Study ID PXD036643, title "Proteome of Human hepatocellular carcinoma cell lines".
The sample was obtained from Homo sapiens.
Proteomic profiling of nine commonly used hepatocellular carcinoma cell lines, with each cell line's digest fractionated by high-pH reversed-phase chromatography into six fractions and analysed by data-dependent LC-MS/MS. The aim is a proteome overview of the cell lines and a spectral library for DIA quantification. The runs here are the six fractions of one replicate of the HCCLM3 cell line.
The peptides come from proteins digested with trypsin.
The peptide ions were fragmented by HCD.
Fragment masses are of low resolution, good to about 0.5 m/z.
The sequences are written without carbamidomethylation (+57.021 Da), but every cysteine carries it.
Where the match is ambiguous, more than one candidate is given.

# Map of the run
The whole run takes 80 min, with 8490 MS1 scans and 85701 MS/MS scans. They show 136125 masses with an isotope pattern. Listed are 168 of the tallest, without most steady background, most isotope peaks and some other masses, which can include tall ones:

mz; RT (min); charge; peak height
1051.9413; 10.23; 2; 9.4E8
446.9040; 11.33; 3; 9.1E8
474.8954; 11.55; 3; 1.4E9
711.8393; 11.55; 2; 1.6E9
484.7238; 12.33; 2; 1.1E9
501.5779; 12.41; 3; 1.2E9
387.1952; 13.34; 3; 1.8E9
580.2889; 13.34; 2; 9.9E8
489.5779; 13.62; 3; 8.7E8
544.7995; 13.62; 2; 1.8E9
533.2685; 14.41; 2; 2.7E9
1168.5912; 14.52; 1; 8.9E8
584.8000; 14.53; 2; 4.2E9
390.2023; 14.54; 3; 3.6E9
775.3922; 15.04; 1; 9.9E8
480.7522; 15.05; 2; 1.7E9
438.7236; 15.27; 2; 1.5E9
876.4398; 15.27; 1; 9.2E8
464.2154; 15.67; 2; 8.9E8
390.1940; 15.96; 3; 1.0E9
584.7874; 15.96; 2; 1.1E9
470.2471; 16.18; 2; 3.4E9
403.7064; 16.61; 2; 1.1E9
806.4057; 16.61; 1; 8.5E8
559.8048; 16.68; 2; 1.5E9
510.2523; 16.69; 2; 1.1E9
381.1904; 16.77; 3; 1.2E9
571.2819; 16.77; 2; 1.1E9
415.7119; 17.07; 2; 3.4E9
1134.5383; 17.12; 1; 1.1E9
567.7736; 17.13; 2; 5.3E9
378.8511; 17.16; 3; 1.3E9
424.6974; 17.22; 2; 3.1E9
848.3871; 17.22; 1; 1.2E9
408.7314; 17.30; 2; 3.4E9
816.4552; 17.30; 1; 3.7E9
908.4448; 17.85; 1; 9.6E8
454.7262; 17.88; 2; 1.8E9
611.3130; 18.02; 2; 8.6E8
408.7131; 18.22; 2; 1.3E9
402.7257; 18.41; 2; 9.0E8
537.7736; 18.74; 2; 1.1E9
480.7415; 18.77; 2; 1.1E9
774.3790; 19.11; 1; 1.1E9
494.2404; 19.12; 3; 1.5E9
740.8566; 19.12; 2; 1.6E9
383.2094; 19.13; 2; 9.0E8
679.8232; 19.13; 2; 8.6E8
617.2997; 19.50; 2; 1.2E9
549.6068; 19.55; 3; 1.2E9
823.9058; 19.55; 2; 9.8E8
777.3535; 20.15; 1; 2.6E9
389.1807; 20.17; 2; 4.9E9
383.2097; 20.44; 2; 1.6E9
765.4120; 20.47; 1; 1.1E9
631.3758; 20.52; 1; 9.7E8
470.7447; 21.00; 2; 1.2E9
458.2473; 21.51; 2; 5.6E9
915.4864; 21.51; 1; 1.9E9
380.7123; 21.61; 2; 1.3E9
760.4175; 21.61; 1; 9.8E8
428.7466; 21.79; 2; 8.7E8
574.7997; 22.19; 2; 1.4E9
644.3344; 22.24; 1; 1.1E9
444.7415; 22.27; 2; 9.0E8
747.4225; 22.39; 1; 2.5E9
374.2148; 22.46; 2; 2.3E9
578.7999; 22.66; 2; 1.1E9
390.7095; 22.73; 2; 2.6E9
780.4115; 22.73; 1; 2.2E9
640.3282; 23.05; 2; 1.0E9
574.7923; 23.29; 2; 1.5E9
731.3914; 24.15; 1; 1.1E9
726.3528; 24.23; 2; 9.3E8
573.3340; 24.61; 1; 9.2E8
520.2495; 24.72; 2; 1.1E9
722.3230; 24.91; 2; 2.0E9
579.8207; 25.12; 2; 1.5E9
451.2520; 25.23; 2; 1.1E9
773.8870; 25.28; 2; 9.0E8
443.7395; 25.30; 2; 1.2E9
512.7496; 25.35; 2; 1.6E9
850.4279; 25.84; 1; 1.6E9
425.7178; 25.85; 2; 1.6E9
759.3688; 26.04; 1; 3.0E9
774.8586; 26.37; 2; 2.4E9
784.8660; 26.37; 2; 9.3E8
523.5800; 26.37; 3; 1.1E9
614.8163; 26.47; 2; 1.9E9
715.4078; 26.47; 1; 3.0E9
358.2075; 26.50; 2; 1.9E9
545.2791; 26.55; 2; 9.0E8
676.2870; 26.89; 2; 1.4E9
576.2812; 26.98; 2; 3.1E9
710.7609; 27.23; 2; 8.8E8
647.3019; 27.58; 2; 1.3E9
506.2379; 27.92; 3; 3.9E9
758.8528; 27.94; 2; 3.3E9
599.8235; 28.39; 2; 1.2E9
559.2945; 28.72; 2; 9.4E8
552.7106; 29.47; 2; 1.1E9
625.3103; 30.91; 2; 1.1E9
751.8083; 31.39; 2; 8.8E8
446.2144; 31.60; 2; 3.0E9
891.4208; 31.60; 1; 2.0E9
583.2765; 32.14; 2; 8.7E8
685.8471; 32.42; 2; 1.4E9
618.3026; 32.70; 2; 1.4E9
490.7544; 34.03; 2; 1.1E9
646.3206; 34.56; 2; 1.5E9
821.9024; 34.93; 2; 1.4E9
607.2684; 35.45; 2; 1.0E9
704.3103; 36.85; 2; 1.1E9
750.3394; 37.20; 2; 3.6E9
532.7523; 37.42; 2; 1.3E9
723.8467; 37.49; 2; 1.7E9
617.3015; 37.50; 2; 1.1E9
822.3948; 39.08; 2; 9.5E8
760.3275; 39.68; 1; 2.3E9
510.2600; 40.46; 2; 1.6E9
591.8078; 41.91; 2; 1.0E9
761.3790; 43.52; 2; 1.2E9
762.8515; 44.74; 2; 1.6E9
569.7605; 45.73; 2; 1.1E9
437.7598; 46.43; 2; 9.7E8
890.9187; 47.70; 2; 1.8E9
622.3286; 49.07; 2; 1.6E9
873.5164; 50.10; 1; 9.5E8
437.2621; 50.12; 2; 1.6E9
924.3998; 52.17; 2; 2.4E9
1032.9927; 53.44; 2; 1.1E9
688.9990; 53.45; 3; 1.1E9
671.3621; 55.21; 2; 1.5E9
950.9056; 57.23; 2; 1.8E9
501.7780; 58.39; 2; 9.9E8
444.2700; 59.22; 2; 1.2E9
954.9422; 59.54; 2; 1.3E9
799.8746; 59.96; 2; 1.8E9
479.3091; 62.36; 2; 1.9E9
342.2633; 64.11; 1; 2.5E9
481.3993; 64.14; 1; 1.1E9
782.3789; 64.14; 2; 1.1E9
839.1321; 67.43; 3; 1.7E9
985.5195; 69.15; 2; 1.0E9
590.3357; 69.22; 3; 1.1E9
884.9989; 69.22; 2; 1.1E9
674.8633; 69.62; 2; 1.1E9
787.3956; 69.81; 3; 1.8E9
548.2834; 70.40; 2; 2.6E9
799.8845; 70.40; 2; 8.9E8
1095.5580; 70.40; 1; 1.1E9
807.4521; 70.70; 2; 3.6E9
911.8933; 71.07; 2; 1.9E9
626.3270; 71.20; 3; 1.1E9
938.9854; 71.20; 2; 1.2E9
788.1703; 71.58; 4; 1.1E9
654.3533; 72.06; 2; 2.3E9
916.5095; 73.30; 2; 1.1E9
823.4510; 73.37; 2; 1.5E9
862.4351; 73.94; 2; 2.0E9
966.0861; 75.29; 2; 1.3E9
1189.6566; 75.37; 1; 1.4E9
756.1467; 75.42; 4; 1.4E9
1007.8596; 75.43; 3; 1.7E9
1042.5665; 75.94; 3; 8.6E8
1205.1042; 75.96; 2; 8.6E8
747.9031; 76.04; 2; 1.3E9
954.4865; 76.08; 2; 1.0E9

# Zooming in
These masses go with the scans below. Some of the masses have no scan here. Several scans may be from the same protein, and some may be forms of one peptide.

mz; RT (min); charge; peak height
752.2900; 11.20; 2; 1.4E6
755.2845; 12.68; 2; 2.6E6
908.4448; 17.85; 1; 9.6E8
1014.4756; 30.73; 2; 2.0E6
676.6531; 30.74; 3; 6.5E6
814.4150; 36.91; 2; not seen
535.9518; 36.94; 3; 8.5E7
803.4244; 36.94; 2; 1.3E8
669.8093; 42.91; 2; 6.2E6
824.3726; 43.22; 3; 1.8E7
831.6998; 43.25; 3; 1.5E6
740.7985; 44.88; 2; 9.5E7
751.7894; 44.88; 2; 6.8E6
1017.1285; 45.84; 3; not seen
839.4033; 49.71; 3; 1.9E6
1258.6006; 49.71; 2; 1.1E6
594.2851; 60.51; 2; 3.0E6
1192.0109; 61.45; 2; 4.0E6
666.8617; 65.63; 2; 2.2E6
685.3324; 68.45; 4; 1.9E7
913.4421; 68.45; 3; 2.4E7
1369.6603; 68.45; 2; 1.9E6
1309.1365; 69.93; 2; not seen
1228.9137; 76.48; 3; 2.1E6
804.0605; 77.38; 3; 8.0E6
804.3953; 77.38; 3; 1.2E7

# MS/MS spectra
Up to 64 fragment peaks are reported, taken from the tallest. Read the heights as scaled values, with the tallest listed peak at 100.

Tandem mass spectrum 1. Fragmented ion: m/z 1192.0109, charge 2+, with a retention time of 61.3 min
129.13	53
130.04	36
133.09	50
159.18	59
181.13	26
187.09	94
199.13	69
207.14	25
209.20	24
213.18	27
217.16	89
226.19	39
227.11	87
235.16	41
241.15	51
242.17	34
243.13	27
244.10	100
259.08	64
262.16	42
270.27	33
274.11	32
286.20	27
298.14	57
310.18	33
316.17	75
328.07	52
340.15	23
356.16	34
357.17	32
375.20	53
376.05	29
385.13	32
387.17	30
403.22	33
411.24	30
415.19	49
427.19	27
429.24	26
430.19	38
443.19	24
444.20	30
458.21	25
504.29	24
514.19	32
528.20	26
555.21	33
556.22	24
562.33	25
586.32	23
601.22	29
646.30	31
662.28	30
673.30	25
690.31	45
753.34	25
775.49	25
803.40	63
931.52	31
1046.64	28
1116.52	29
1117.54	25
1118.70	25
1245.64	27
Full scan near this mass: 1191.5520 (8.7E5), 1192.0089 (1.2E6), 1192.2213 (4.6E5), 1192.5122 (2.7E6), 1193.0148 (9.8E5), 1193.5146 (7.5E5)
Top hit: KFVEWLQNAEEESESEGEEN, 90%
Peak labels:
m/z 133.09: y1
m/z 159.18: W immonium
m/z 259.08: b2-NH3
m/z 262.16: y2
m/z 375.20: b3
m/z 504.29: b4
m/z 662.28: a5
m/z 673.30: b5-NH3
m/z 690.31: b5
m/z 775.49: a6
m/z 803.40: b6
m/z 931.52: b7
m/z 1116.52: b9
m/z 1117.54: b9 isotope
m/z 1245.64: b10

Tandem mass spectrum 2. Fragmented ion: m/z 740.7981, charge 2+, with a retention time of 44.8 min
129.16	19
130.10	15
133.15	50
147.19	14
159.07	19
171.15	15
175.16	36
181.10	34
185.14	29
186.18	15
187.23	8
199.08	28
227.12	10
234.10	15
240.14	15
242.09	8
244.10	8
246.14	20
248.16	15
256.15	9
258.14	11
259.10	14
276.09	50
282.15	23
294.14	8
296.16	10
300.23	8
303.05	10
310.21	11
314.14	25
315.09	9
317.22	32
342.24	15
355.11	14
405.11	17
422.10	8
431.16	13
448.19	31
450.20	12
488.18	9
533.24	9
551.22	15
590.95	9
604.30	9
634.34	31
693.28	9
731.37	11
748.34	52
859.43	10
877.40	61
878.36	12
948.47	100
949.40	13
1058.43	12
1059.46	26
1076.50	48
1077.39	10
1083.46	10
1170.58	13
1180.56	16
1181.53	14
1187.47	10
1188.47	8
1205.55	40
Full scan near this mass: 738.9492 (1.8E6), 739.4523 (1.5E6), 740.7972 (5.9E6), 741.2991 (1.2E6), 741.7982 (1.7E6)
Top hit: DCEQAENWMAAR, 99%
Peak labels:
m/z 159.07: W immonium
m/z 175.16: y1
m/z 246.14: y2
m/z 248.16: a2
m/z 258.14: b2-H2O
m/z 276.09: b2
m/z 317.22: y3
m/z 405.11: b3
m/z 448.19: y4
m/z 533.24: b4
m/z 604.30: b5
m/z 634.34: y5
m/z 731.37: y6-NH3
m/z 748.34: y6
m/z 859.43: y7-H2O
m/z 877.40: y7
m/z 878.36: y7 isotope
m/z 948.47: y8
m/z 949.40: y8 isotope
m/z 1059.46: y9-NH3
m/z 1076.50: y9
m/z 1077.39: y9 isotope
m/z 1205.55: y10

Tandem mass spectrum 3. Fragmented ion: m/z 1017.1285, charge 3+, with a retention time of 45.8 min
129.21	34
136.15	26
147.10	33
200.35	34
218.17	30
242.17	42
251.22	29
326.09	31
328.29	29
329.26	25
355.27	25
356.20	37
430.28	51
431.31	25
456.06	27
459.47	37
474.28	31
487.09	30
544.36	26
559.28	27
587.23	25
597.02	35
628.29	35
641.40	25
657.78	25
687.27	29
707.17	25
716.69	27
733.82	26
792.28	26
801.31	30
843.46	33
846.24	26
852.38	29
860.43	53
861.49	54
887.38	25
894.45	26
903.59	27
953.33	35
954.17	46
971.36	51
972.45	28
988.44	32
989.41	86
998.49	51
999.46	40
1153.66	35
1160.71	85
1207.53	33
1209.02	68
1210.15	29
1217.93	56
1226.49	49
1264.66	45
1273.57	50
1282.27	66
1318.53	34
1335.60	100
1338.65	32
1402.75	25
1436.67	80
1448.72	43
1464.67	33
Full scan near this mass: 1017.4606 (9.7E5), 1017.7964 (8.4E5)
Top hit: ASTNIQDTEGNTPLHLACDEERVEEAK with a sodium ion in place of a proton (+21.982 Da); the site is not settled, 90%
Peak labels:
m/z 129.21: y1-H2O
m/z 147.10: y1
m/z 218.17: y2
m/z 242.17: b3-H2O
m/z 356.20: b4-H2O
m/z 487.09: b5
m/z 801.31: b15^2+
m/z 860.43: y7
m/z 989.41: y8
m/z 1153.66: b11
m/z 1160.71: y20^2+
m/z 1217.93: y21^2+
m/z 1264.66: y10
m/z 1282.27: y22^2+
m/z 1335.60: y11
m/z 1338.65: y23^2+
m/z 1448.72: y12
m/z 1464.67: b14

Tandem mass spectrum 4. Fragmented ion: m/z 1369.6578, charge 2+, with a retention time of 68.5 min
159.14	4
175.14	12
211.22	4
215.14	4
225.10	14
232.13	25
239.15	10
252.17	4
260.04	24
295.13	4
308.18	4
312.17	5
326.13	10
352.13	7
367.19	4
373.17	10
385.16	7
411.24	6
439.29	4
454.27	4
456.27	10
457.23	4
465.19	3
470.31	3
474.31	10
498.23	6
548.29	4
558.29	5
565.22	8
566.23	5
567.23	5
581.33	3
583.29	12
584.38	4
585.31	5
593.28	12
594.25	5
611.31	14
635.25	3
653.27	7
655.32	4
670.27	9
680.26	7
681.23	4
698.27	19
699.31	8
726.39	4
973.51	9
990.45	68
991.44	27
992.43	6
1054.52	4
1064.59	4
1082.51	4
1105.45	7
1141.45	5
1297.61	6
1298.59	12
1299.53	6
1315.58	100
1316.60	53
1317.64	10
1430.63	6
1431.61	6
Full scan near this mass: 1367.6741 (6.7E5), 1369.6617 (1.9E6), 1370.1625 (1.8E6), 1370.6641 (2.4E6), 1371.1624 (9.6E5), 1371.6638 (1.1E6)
Top hit: CVLTHSPTWIIDPIDGTCNFVHR, 99%
Peak labels:
m/z 159.14: W immonium
m/z 175.14: y1
m/z 232.13: a2
m/z 260.04: b2
m/z 295.13: y2-NH3
m/z 312.17: y2
m/z 373.17: b3
m/z 411.24: y3
m/z 456.27: b4-H2O
m/z 474.31: b4
m/z 558.29: y4
m/z 583.29: a5
m/z 593.28: b5-H2O
m/z 611.31: b5
m/z 655.32: y5-NH3
m/z 670.27: a6
m/z 680.26: b6-H2O
m/z 681.23: b6-H2O isotope
m/z 698.27: b6
m/z 699.31: b6 isotope
m/z 973.51: y8-NH3
m/z 990.45: y8
m/z 991.44: y8 isotope
m/z 1054.52: a9
m/z 1082.51: b9
m/z 1105.45: y9
m/z 1297.61: y11-H2O
m/z 1298.59: y11-NH3
m/z 1299.53: y11-NH3 isotope
m/z 1315.58: y11
m/z 1316.60: y11 isotope
m/z 1430.63: y12
m/z 1431.61: y12 isotope

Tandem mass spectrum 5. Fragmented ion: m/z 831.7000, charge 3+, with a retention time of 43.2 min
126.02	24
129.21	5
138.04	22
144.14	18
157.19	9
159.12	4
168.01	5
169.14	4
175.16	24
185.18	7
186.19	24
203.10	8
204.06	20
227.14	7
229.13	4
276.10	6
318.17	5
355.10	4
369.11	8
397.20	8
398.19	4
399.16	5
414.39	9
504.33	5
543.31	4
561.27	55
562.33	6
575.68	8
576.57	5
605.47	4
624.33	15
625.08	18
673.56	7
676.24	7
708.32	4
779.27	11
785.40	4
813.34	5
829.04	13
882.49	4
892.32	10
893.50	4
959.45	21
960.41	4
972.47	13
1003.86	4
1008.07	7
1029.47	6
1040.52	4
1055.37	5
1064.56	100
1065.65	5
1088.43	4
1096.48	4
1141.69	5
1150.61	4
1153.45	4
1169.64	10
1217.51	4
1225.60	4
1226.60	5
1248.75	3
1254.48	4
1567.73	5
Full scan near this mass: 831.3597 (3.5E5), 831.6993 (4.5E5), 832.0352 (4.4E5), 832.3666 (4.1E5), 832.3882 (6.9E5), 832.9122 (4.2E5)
Top hit: unassigned

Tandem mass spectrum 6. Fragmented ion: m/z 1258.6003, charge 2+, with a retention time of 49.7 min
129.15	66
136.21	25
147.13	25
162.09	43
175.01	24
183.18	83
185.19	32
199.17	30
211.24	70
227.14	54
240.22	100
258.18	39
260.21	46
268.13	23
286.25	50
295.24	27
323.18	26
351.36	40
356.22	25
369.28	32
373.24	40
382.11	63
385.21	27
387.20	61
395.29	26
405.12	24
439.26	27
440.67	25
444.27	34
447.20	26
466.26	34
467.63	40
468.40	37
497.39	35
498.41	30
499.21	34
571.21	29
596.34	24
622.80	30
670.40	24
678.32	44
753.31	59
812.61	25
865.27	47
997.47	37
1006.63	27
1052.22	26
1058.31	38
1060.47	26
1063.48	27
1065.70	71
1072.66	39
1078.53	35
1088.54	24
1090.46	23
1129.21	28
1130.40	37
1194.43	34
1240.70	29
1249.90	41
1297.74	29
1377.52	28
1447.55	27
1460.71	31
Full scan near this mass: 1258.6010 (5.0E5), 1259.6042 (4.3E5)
Top hit: EKEPIVGSTDYGKDEDSAEALLK and a sodium ion in place of a proton (+21.982 Da), position not fixed by the fragments, 90%
Peak labels:
m/z 129.15: y1-H2O
m/z 136.21: Y immonium
m/z 147.13: y1
m/z 240.22: b2-H2O
m/z 258.18: b2
m/z 260.21: y2
m/z 356.22: y3-NH3
m/z 373.24: y3
m/z 387.20: b3
m/z 444.27: y4
m/z 466.26: b4-H2O
m/z 678.32: b6-H2O
m/z 753.31: y7 or b7
m/z 997.47: y9
m/z 1065.70: y20^2+
m/z 1072.66: b20^2+
m/z 1129.21: b21^2+
m/z 1240.70: y11
m/z 1249.90: precursor-H2O^2+
m/z 1297.74: y12
m/z 1460.71: y13

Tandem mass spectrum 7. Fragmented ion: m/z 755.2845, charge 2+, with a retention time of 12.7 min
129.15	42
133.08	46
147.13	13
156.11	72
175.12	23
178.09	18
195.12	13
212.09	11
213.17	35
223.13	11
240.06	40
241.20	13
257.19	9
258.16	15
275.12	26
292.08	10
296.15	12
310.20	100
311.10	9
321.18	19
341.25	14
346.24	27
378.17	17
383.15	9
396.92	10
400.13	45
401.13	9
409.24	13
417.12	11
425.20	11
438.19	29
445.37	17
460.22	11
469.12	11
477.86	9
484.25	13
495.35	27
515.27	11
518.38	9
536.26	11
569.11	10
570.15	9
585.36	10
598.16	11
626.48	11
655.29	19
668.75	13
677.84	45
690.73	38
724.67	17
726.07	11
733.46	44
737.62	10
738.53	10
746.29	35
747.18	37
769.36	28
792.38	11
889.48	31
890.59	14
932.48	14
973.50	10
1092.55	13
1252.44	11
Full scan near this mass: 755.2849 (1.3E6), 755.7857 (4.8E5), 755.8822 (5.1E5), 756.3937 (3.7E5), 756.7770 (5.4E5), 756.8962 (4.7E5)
Top hit: EQCCYNCGKPGH, 99%
Peak labels:
m/z 156.11: y1
m/z 195.12: y2-H2O
m/z 213.17: y2
m/z 240.06: b2-H2O
m/z 258.16: b2
m/z 292.08: y3-H2O
m/z 310.20: y3
m/z 400.13: b3-H2O
m/z 438.19: y4
m/z 495.35: y5
m/z 655.29: y6
m/z 677.84: b11^2+
m/z 690.73: y11^2+
m/z 746.29: precursor-H2O^2+
m/z 747.18: precursor-NH3^2+
m/z 769.36: y7
m/z 932.48: y8
m/z 1092.55: y9
m/z 1252.44: y10

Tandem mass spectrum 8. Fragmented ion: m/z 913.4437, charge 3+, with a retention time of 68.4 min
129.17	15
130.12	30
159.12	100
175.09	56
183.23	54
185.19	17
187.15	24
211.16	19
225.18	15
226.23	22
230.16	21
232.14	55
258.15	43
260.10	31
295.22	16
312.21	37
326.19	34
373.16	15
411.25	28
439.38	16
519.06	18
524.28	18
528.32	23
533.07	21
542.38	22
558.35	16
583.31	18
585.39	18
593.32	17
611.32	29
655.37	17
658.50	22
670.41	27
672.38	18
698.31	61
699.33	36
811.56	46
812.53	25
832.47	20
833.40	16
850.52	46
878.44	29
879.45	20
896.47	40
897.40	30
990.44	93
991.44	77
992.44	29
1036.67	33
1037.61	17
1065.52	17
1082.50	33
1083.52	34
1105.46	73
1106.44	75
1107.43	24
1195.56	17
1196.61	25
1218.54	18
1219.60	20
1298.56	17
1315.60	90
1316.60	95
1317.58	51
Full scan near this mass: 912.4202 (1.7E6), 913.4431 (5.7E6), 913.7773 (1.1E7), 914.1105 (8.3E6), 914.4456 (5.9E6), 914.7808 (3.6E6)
The same neutral mass as scan 4, in a different charge state and at about the same time. Shared peaks include that scan's b9, y1, y2, y3, y4, y8, y9 and y11.
Top hit: CVLTHSPTWIIDPIDGTCNFVHR, 99%
Peak labels:
m/z 159.12: W immonium
m/z 175.09: y1
m/z 232.14: a2
m/z 260.10: b2
m/z 295.22: y2-NH3
m/z 312.21: y2
m/z 373.16: b3
m/z 411.25: y3
m/z 439.38: y11^3+
m/z 558.35: y4
m/z 583.31: a5
m/z 593.32: b5-H2O
m/z 611.32: b5
m/z 658.50: y11^2+
m/z 672.38: y5
m/z 698.31: b6
m/z 699.33: b6 isotope
m/z 832.47: y6
m/z 878.44: b8-H2O
m/z 879.45: b8-H2O isotope
m/z 896.47: b8
m/z 897.40: b8 isotope
m/z 990.44: y8
m/z 1082.50: b9
m/z 1105.46: y9
m/z 1195.56: b10
m/z 1218.54: y10
m/z 1298.56: y11-NH3
m/z 1315.60: y11

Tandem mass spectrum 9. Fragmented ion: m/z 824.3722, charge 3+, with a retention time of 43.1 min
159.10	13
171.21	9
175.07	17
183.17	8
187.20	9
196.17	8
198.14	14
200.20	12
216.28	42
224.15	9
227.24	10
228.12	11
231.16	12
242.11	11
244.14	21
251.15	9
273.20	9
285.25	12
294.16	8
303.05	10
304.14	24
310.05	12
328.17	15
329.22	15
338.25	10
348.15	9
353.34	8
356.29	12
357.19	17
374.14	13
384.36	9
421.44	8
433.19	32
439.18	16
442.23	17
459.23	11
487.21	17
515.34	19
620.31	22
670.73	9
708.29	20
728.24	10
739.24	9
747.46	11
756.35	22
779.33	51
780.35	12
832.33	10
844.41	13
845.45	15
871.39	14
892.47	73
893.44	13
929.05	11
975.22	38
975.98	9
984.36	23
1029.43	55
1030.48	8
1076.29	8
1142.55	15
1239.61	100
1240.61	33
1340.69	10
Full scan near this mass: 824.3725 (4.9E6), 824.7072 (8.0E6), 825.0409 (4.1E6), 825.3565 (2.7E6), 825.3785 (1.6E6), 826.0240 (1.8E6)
Relative to scan 3, the neutral mass is about 578.27 Da lighter. Recurring here: that scan's b5. Moved by the same mass, divided by the ion's charge: scan 3's y20^2+ to 871.39 (y15^2+ here), y21^2+ to 929.05 (y16^2+ here).
Top hit: ASTNIQDTEGNTPLHLACDEER, 99%
Peak labels:
m/z 159.10: b2
m/z 175.07: y1
m/z 242.11: b3-H2O
m/z 304.14: y2
m/z 357.19: b4-NH3
m/z 374.14: b4
m/z 433.19: y3
m/z 459.23: a5
m/z 487.21: b5
m/z 515.34: y8^2+
m/z 670.73: y11^2+
m/z 708.29: y5
m/z 747.46: y13-H2O^2+
m/z 756.35: y13^2+
m/z 779.33: y6
m/z 780.35: y6 isotope
m/z 871.39: y15^2+
m/z 892.47: y7
m/z 893.44: y7 isotope
m/z 929.05: y16^2+
m/z 1029.43: y8
m/z 1030.48: y8 isotope
m/z 1142.55: y9
m/z 1239.61: y10
m/z 1240.61: y10 isotope
m/z 1340.69: y11

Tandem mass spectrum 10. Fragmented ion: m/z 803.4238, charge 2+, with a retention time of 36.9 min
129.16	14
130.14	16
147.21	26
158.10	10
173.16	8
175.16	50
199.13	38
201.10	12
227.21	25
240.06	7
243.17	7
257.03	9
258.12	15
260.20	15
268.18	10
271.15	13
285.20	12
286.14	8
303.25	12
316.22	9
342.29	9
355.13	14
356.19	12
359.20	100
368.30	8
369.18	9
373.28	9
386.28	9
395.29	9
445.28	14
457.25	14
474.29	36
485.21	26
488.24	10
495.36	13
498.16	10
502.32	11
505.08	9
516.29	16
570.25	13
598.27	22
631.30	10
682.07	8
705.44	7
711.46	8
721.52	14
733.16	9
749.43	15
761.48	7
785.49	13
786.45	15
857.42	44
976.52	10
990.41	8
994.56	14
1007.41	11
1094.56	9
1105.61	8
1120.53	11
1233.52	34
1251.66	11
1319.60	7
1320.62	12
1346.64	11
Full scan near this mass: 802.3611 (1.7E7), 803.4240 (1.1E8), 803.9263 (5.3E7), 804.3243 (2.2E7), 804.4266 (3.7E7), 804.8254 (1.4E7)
Top hit: LIQEQHPEEELIK, 99%
Peak labels:
m/z 129.16: y1-H2O
m/z 130.14: y1-NH3
m/z 147.21: y1
m/z 199.13: a2
m/z 227.21: b2
m/z 243.17: y2-NH3
m/z 260.20: y2
m/z 355.13: b3
m/z 373.28: y3
m/z 502.32: y4
m/z 631.30: y5
m/z 749.43: b6
m/z 857.42: y7
m/z 976.52: y8-H2O
m/z 994.56: y8
m/z 1105.61: y9-NH3
m/z 1233.52: b10
m/z 1251.66: y10
m/z 1346.64: b11

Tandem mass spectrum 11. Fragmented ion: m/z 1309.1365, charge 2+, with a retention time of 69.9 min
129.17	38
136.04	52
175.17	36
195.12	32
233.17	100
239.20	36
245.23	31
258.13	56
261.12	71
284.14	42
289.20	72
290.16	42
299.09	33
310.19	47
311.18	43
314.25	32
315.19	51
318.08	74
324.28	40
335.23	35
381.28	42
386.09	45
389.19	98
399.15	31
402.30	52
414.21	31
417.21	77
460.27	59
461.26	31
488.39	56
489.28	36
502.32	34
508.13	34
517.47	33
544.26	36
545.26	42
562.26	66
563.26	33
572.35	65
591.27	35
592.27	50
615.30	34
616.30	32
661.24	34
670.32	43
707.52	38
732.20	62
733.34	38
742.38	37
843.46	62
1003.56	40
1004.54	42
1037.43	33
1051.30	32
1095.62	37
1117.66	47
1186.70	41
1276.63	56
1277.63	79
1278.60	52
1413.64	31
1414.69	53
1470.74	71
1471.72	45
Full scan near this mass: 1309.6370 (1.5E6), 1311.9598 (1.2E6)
Top hit: EDPYGVAVGGTVGHCLCTGLAVIGGR selected as M+2, 99%
Peak labels:
m/z 136.04: Y immonium
m/z 175.17: y1
m/z 245.23: b2
m/z 289.20: y3
m/z 314.25: a3
m/z 402.30: y4
m/z 562.26: b5
m/z 572.35: y6
m/z 661.24: b6
m/z 707.52: y13^2+
m/z 732.20: b7
m/z 733.34: b7 isotope
m/z 742.38: y8
m/z 843.46: y9
m/z 1003.56: y10
m/z 1276.63: y12
m/z 1413.64: y13
m/z 1470.74: y14
m/z 1471.72: y14 isotope

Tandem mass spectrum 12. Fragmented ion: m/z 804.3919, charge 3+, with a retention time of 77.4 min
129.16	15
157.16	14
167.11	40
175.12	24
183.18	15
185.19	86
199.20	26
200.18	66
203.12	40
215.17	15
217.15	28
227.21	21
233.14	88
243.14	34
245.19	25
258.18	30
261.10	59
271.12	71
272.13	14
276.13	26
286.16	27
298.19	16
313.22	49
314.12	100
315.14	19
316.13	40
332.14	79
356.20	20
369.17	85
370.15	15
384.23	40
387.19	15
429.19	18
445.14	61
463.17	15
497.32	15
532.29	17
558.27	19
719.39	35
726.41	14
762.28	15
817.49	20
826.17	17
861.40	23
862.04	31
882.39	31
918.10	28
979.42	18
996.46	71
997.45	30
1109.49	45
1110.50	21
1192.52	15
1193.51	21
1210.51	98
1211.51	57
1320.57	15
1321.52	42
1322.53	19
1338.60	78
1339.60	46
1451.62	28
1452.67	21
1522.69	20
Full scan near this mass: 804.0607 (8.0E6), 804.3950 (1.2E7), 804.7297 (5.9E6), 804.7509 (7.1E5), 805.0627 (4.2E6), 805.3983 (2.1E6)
Top hit: EMAMLIAQALQTINYGRDDEK selected as M+1, 85%; none of these, 15%
Peak labels:
m/z 129.16: y1-H2O
m/z 233.14: a2
m/z 258.18: y2-H2O
m/z 261.10: b2
m/z 276.13: y2
m/z 314.12: b3-H2O
m/z 332.14: b3
m/z 445.14: b4-H2O
m/z 463.17: b4
m/z 558.27: b5-H2O
m/z 719.39: y6
m/z 726.41: y12^2+
m/z 762.28: y13^2+
m/z 826.17: y14^2+
m/z 861.40: y15^2+
m/z 882.39: y7
m/z 918.10: y16^2+
m/z 979.42: y8-NH3
m/z 996.46: y8
m/z 997.45: y8 isotope
m/z 1109.49: y9
m/z 1110.50: y9 isotope
m/z 1192.52: y10-H2O
m/z 1193.51: y10-NH3
m/z 1210.51: y10
m/z 1211.51: y10 isotope
m/z 1338.60: y11
m/z 1339.60: y11 isotope
m/z 1451.62: y12
m/z 1452.67: y12 isotope
m/z 1522.69: y13

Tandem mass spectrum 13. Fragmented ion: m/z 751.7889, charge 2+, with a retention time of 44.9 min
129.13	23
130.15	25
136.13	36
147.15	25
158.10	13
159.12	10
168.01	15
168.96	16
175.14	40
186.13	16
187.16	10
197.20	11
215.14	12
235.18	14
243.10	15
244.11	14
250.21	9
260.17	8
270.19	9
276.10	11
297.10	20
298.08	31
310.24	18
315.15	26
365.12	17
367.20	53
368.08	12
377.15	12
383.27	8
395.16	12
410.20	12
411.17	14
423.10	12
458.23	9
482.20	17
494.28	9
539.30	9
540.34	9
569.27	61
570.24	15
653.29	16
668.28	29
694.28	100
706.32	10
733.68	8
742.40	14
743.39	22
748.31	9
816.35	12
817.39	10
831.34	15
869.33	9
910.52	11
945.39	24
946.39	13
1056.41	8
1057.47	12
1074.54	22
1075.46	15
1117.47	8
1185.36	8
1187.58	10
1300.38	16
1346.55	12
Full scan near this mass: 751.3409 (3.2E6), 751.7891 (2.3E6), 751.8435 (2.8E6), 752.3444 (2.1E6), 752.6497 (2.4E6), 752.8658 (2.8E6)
Top hit: unassigned

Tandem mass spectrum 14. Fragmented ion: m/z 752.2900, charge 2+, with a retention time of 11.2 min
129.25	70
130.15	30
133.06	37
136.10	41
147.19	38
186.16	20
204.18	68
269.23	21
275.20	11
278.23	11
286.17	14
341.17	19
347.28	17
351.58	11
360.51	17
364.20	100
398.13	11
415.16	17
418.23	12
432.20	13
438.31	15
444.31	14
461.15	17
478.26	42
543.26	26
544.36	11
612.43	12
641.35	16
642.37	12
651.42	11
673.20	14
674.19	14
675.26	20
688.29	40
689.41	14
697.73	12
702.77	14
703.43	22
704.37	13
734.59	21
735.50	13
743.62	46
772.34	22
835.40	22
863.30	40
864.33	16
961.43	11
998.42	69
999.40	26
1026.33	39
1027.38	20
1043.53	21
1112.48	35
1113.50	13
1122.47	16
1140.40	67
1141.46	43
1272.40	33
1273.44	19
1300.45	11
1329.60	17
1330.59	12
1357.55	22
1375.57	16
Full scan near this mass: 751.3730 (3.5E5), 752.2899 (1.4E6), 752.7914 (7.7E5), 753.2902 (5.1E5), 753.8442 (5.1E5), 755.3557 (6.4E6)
Top hit: EREQCCYNCGK, 99%
Peak labels:
m/z 136.10: Y immonium
m/z 147.19: y1
m/z 186.16: y2-H2O
m/z 204.18: y2
m/z 269.23: b2-NH3
m/z 286.17: b2
m/z 364.20: y3
m/z 398.13: b3-NH3
m/z 415.16: b3
m/z 432.20: b6^2+
m/z 461.15: y4-NH3
m/z 478.26: y4
m/z 543.26: b4
m/z 544.36: b4 isotope
m/z 641.35: y5
m/z 703.43: b5
m/z 743.62: precursor-H2O^2+
m/z 835.40: a6
m/z 863.30: b6
m/z 864.33: b6 isotope
m/z 961.43: y7
m/z 1026.33: b7
m/z 1027.38: b7 isotope
m/z 1122.47: b8-H2O
m/z 1140.40: b8
m/z 1141.46: b8 isotope
m/z 1300.45: b9
m/z 1357.55: b10

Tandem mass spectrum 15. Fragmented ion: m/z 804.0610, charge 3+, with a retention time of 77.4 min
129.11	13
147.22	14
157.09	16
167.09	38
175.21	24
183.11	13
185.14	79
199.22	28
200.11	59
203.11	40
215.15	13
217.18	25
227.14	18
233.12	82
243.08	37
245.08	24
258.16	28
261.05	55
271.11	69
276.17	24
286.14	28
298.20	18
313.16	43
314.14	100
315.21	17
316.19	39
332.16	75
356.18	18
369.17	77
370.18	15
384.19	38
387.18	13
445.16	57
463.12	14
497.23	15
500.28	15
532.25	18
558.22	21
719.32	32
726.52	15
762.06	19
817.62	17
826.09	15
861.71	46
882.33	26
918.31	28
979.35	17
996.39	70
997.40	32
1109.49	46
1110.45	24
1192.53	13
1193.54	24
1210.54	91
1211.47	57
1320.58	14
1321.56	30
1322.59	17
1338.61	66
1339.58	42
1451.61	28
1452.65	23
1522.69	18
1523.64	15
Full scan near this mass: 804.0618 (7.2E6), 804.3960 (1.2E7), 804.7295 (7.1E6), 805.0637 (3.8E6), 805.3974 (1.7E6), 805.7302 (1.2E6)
Top hit: EMAMLIAQALQTINYGRDDEK, 99%
Peak labels:
m/z 129.11: y1-H2O
m/z 147.22: y1
m/z 233.12: a2
m/z 243.08: b2-H2O
m/z 258.16: y2-H2O
m/z 261.05: b2
m/z 276.17: y2
m/z 332.16: b3
m/z 445.16: b4-H2O
m/z 463.12: b4
m/z 558.22: b5-H2O
m/z 719.32: y6
m/z 726.52: y12^2+
m/z 762.06: y13^2+
m/z 826.09: y14^2+
m/z 861.71: y15^2+
m/z 882.33: y7
m/z 918.31: y16^2+
m/z 979.35: y8-NH3
m/z 996.39: y8
m/z 997.40: y8 isotope
m/z 1109.49: y9
m/z 1110.45: y9 isotope
m/z 1192.53: y10-H2O
m/z 1193.54: y10-NH3
m/z 1210.54: y10
m/z 1211.47: y10 isotope
m/z 1320.58: y11-H2O
m/z 1321.56: y11-NH3
m/z 1322.59: y11-NH3 isotope
m/z 1338.61: y11
m/z 1339.58: y11 isotope
m/z 1451.61: y12
m/z 1452.65: y12 isotope
m/z 1522.69: y13
m/z 1523.64: y13 isotope

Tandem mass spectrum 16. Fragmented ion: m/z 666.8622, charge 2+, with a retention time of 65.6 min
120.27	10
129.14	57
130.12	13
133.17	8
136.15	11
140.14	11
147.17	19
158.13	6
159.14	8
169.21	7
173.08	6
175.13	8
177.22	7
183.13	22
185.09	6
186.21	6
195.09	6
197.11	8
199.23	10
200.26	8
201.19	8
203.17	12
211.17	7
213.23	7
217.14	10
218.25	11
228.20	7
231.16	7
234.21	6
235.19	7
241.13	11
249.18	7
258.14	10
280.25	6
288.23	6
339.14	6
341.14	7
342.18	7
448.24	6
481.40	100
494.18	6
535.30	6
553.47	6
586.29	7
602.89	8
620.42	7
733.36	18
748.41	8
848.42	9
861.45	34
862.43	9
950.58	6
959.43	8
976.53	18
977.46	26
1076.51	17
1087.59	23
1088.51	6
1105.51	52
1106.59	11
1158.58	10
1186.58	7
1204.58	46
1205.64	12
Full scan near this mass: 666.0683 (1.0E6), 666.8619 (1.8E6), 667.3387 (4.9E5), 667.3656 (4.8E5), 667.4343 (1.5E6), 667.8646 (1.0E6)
Top hit: KVEDLFLTFAK with a sodium ion in place of a proton (+21.982 Da); the site is not settled, 90%
Peak labels:
m/z 120.27: F immonium
m/z 129.14: y1-H2O
m/z 147.17: y1
m/z 211.17: b2-NH3
m/z 218.25: y2
m/z 228.20: b2
m/z 339.14: b3-H2O
m/z 448.24: y4-H2O
m/z 494.18: b4
m/z 553.47: y9^2+
m/z 602.89: y10^2+
m/z 950.58: b8-H2O
m/z 959.43: y8-NH3
m/z 976.53: y8
m/z 1087.59: y9-H2O or a9
m/z 1105.51: y9
m/z 1106.59: y9 isotope
m/z 1158.58: a10
m/z 1204.58: y10
m/z 1205.64: y10 isotope

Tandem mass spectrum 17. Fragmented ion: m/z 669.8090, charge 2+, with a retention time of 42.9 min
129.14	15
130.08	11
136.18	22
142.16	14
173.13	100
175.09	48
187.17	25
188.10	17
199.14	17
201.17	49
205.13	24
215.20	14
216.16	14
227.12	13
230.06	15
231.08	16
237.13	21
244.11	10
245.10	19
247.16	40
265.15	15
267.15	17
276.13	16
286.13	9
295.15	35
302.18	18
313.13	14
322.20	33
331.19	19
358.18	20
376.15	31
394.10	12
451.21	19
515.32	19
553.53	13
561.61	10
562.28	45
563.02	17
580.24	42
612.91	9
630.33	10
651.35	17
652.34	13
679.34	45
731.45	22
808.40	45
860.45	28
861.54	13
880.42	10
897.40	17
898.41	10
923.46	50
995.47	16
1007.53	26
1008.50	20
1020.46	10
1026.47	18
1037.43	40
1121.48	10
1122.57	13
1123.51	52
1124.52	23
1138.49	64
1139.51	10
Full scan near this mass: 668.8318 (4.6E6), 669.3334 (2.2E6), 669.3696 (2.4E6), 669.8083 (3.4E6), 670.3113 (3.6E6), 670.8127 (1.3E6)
Top hit: SLTNDEVEEFR, 99%
Peak labels:
m/z 173.13: a2
m/z 175.09: y1
m/z 201.17: b2
m/z 302.18: b3
m/z 322.20: y2
m/z 451.21: y3
m/z 562.28: y4-H2O
m/z 580.24: y4
m/z 679.34: y5
m/z 808.40: y6
m/z 860.45: a8
m/z 923.46: y7
m/z 1020.46: y8-NH3
m/z 1037.43: y8
m/z 1121.48: y9-NH3
m/z 1138.49: y9
m/z 1139.51: y9 isotope

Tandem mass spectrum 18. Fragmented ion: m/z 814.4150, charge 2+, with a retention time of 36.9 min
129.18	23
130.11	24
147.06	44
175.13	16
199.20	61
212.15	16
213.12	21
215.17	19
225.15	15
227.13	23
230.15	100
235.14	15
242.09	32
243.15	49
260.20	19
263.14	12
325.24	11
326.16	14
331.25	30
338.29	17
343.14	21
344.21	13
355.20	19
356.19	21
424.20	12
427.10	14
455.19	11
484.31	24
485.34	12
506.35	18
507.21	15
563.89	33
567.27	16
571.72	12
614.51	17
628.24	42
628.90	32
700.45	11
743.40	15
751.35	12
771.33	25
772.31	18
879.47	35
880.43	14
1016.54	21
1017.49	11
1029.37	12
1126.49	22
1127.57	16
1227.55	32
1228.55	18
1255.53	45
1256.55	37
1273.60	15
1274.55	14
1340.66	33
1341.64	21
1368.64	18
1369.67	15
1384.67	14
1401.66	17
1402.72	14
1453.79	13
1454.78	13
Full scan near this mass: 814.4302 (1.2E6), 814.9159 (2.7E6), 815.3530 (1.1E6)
Against scan 10, the neutral mass is about 21.98 Da heavier. Recurring here: that scan's b2, b3, y1 and y2. Moved by the same mass: scan 10's b10 to 1255.53, b11 to 1368.64, y7 to 879.47, y8 to 1016.54, y10 to 1273.60.
Top hit: LIQEQHPEEELIK with a sodium ion in place of a proton (+21.982 Da) (unlocalised), 90%
Peak labels:
m/z 129.18: y1-H2O
m/z 130.11: y1-NH3
m/z 147.06: y1
m/z 199.20: a2
m/z 227.13: b2
m/z 242.09: y2-H2O
m/z 243.15: y2-NH3
m/z 260.20: y2
m/z 338.29: b3-NH3
m/z 355.20: b3
m/z 356.19: y3-NH3
m/z 484.31: b4
m/z 506.35: y4-H2O
m/z 563.89: y9-H2O^2+
m/z 628.24: b10^2+
m/z 879.47: y7
m/z 880.43: y7 isotope
m/z 1016.54: y8
m/z 1017.49: y8 isotope
m/z 1255.53: b10
m/z 1256.55: b10 isotope
m/z 1273.60: y10
m/z 1274.55: y10 isotope
m/z 1368.64: b11
m/z 1369.67: b11 isotope
m/z 1384.67: y11-NH3
m/z 1401.66: y11
m/z 1402.72: y11 isotope

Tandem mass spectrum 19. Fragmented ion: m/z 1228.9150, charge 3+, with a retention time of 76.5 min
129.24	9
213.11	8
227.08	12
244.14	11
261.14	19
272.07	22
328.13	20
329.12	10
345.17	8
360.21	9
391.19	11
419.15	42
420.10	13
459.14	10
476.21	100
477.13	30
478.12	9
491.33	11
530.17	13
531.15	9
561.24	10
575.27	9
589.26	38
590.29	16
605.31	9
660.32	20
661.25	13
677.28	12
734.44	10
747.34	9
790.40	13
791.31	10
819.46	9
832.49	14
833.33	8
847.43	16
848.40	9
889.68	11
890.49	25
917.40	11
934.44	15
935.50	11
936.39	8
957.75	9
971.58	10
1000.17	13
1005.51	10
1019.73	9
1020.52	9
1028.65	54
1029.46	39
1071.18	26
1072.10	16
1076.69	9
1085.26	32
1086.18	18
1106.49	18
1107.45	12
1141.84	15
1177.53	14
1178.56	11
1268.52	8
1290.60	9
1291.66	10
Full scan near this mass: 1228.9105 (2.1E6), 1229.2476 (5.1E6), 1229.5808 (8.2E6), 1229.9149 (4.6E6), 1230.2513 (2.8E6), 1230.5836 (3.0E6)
Top hit: CQ(-nh3)FGLAQECLHHAQDYGGLLLLATASGNANMVNK, 75%; none of these, 25%
Peak labels:
m/z 244.14: y2-NH3 or a2
m/z 261.14: y2
m/z 272.07: b2
m/z 360.21: y3
m/z 391.19: a3
m/z 419.15: b3
m/z 420.10: b3 isotope
m/z 459.14: b4-NH3
m/z 476.21: b4
m/z 477.13: b4 isotope
m/z 491.33: y4
m/z 561.24: a5
m/z 589.26: b5
m/z 590.29: b5 isotope
m/z 605.31: y5
m/z 660.32: b6
m/z 790.40: y7
m/z 832.49: b14^2+ or y24^3+
m/z 847.43: y8
m/z 848.40: y8 isotope
m/z 917.40: b8
m/z 934.44: y9
m/z 935.50: y9 isotope
m/z 971.58: b16^2+
m/z 1000.17: b17^2+
m/z 1005.51: y10
m/z 1028.65: b18^2+
m/z 1085.26: b19^2+
m/z 1106.49: y11
m/z 1107.45: y11 isotope
m/z 1141.84: b20^2+
m/z 1177.53: y12
m/z 1178.56: y12 isotope
m/z 1290.60: y13 or b23^2+

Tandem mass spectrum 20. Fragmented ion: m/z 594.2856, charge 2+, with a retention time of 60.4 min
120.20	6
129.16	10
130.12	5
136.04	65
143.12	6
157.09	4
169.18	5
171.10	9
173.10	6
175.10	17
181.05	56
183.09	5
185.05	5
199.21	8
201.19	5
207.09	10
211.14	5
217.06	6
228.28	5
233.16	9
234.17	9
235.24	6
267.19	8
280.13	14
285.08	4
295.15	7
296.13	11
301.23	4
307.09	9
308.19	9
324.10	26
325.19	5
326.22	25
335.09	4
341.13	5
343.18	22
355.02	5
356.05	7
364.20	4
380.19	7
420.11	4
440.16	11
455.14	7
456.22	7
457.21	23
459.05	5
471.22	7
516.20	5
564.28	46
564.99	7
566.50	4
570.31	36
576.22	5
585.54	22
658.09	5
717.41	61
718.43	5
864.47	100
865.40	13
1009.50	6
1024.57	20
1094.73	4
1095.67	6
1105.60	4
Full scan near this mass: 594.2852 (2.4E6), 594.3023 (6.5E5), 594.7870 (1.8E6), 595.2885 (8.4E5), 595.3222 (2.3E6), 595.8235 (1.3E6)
Top hit: YCFFLNPAR, 99%
Peak labels:
m/z 120.20: F immonium
m/z 157.09: y1-H2O
m/z 175.10: y1
m/z 296.13: a2
m/z 307.09: b2-NH3
m/z 324.10: b2
m/z 326.22: y3-NH3
m/z 343.18: y3
m/z 440.16: y4-NH3
m/z 457.21: y4
m/z 471.22: b3
m/z 570.31: y5
m/z 585.54: precursor-H2O^2+
m/z 717.41: y6
m/z 718.43: y6 isotope
m/z 864.47: y7
m/z 865.40: y7 isotope
m/z 1024.57: y8

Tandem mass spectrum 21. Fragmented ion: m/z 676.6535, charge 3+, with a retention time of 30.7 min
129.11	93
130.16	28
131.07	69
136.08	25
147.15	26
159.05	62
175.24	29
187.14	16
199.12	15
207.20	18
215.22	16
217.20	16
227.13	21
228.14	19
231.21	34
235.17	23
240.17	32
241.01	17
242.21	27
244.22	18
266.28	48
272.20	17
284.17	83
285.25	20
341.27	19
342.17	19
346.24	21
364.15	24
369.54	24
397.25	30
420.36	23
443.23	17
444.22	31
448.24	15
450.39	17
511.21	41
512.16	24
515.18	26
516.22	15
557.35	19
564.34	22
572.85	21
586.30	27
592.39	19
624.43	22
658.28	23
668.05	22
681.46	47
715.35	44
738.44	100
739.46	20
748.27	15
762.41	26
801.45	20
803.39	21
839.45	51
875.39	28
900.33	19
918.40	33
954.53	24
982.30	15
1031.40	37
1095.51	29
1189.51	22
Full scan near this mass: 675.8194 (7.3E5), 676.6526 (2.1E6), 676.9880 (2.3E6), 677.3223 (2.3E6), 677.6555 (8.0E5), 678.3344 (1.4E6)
Top hit: SAIKDAEEDDDTGGINLHK, 99%
Peak labels:
m/z 129.11: y1-H2O
m/z 131.07: a2
m/z 147.15: y1
m/z 159.05: b2
m/z 199.12: y3^2+
m/z 244.22: a3
m/z 272.20: b3
m/z 284.17: y2
m/z 341.27: y6^2+
m/z 397.25: y3
m/z 420.36: y8^2+
m/z 511.21: y4
m/z 515.18: b5
m/z 586.30: b6
m/z 624.43: y5
m/z 681.46: y6
m/z 715.35: b7
m/z 738.44: y7
m/z 739.46: y7 isotope
m/z 839.45: y8
m/z 954.53: y9
m/z 1189.51: b11

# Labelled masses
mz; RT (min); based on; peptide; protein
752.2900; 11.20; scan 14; EREQCCYNCGK; CNBP
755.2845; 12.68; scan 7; EQCCYNCGKPGH; CNBP
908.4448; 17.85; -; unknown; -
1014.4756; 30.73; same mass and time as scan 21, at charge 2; SAIKDAEEDDDTGGINLHK; DDX10
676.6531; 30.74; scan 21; SAIKDAEEDDDTGGINLHK; DDX10
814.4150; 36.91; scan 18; LIQEQHPEEELIK with a sodium ion in place of a proton (+21.982 Da) (unlocalised); SPTAN1
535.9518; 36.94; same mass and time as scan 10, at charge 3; LIQEQHPEEELIK; SPTAN1
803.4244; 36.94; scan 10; LIQEQHPEEELIK; SPTAN1
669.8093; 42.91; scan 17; SLTNDEVEEFR; DDX10
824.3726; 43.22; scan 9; ASTNIQDTEGNTPLHLACDEER; PSMD10
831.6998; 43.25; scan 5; unknown; -
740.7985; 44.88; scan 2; DCEQAENWMAAR; SPTAN1
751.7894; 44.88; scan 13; unknown; -
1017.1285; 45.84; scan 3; ASTNIQDTEGNTPLHLACDEERVEEAK + a sodium ion in place of a proton (+21.982 Da) (site open); PSMD10
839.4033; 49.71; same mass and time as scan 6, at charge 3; EKEPIVGSTDYGKDEDSAEALLK plus a sodium ion in place of a proton (+21.982 Da), site not determined; SPTAN1
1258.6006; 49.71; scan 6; EKEPIVGSTDYGKDEDSAEALLK with a sodium ion in place of a proton (+21.982 Da); the site is not settled; SPTAN1
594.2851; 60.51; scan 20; YCFFLNPAR; LNPK
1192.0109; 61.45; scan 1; KFVEWLQNAEEESESEGEEN; BZW2
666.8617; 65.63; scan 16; KVEDLFLTFAK with a sodium ion in place of a proton (+21.982 Da) (unlocalised); SPTAN1
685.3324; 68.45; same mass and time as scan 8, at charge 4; CVLTHSPTWIIDPIDGTCNFVHR; IMPA2
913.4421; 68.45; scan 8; CVLTHSPTWIIDPIDGTCNFVHR; IMPA2
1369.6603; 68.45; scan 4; CVLTHSPTWIIDPIDGTCNFVHR; IMPA2
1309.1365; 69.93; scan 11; EDPYGVAVGGTVGHCLCTGLAVIGGR selected as M+2; TMEM165
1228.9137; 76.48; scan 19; CQ(-nh3)FGLAQECLHHAQDYGGLLLLATASGNANMVNK (uncertain); COPB2, if the peptide is right
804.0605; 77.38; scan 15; EMAMLIAQALQTINYGRDDEK; IMPA2
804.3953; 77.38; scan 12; EMAMLIAQALQTINYGRDDEK selected as M+1; IMPA2

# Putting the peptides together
- Scans 2, 6, 10, 16 and 18: 4 peptides of Spectrin alpha chain, non-erythrocytic 1 (SPTAN1, Q13813). These scans cover residues 215-227, 908-930, 1453-1464 and 2088-2098 of its 2472 residues.
- Scans 3 and 9: 2 peptides of 26S proteasome non-ATPase regulatory subunit 10 (PSMD10, O75832). These scans cover residues 163-189 of its 226 residues.
- Scans 4, 8, 12 and 15: 2 peptides of Inositol monophosphatase 2 (IMPA2, O14732). These scans cover residues 90-112 and 268-288 of its 288 residues.
- Scans 7 and 14: 2 peptides of CCHC-type zinc finger nucleic acid binding protein (CNBP, P62633). These scans cover residues 93-106 of its 177 residues.
- Scans 17 and 21: 2 peptides of Probable ATP-dependent RNA helicase DDX10 (DDX10, Q13206). These scans cover residues 539-549 and 706-724 of its 875 residues.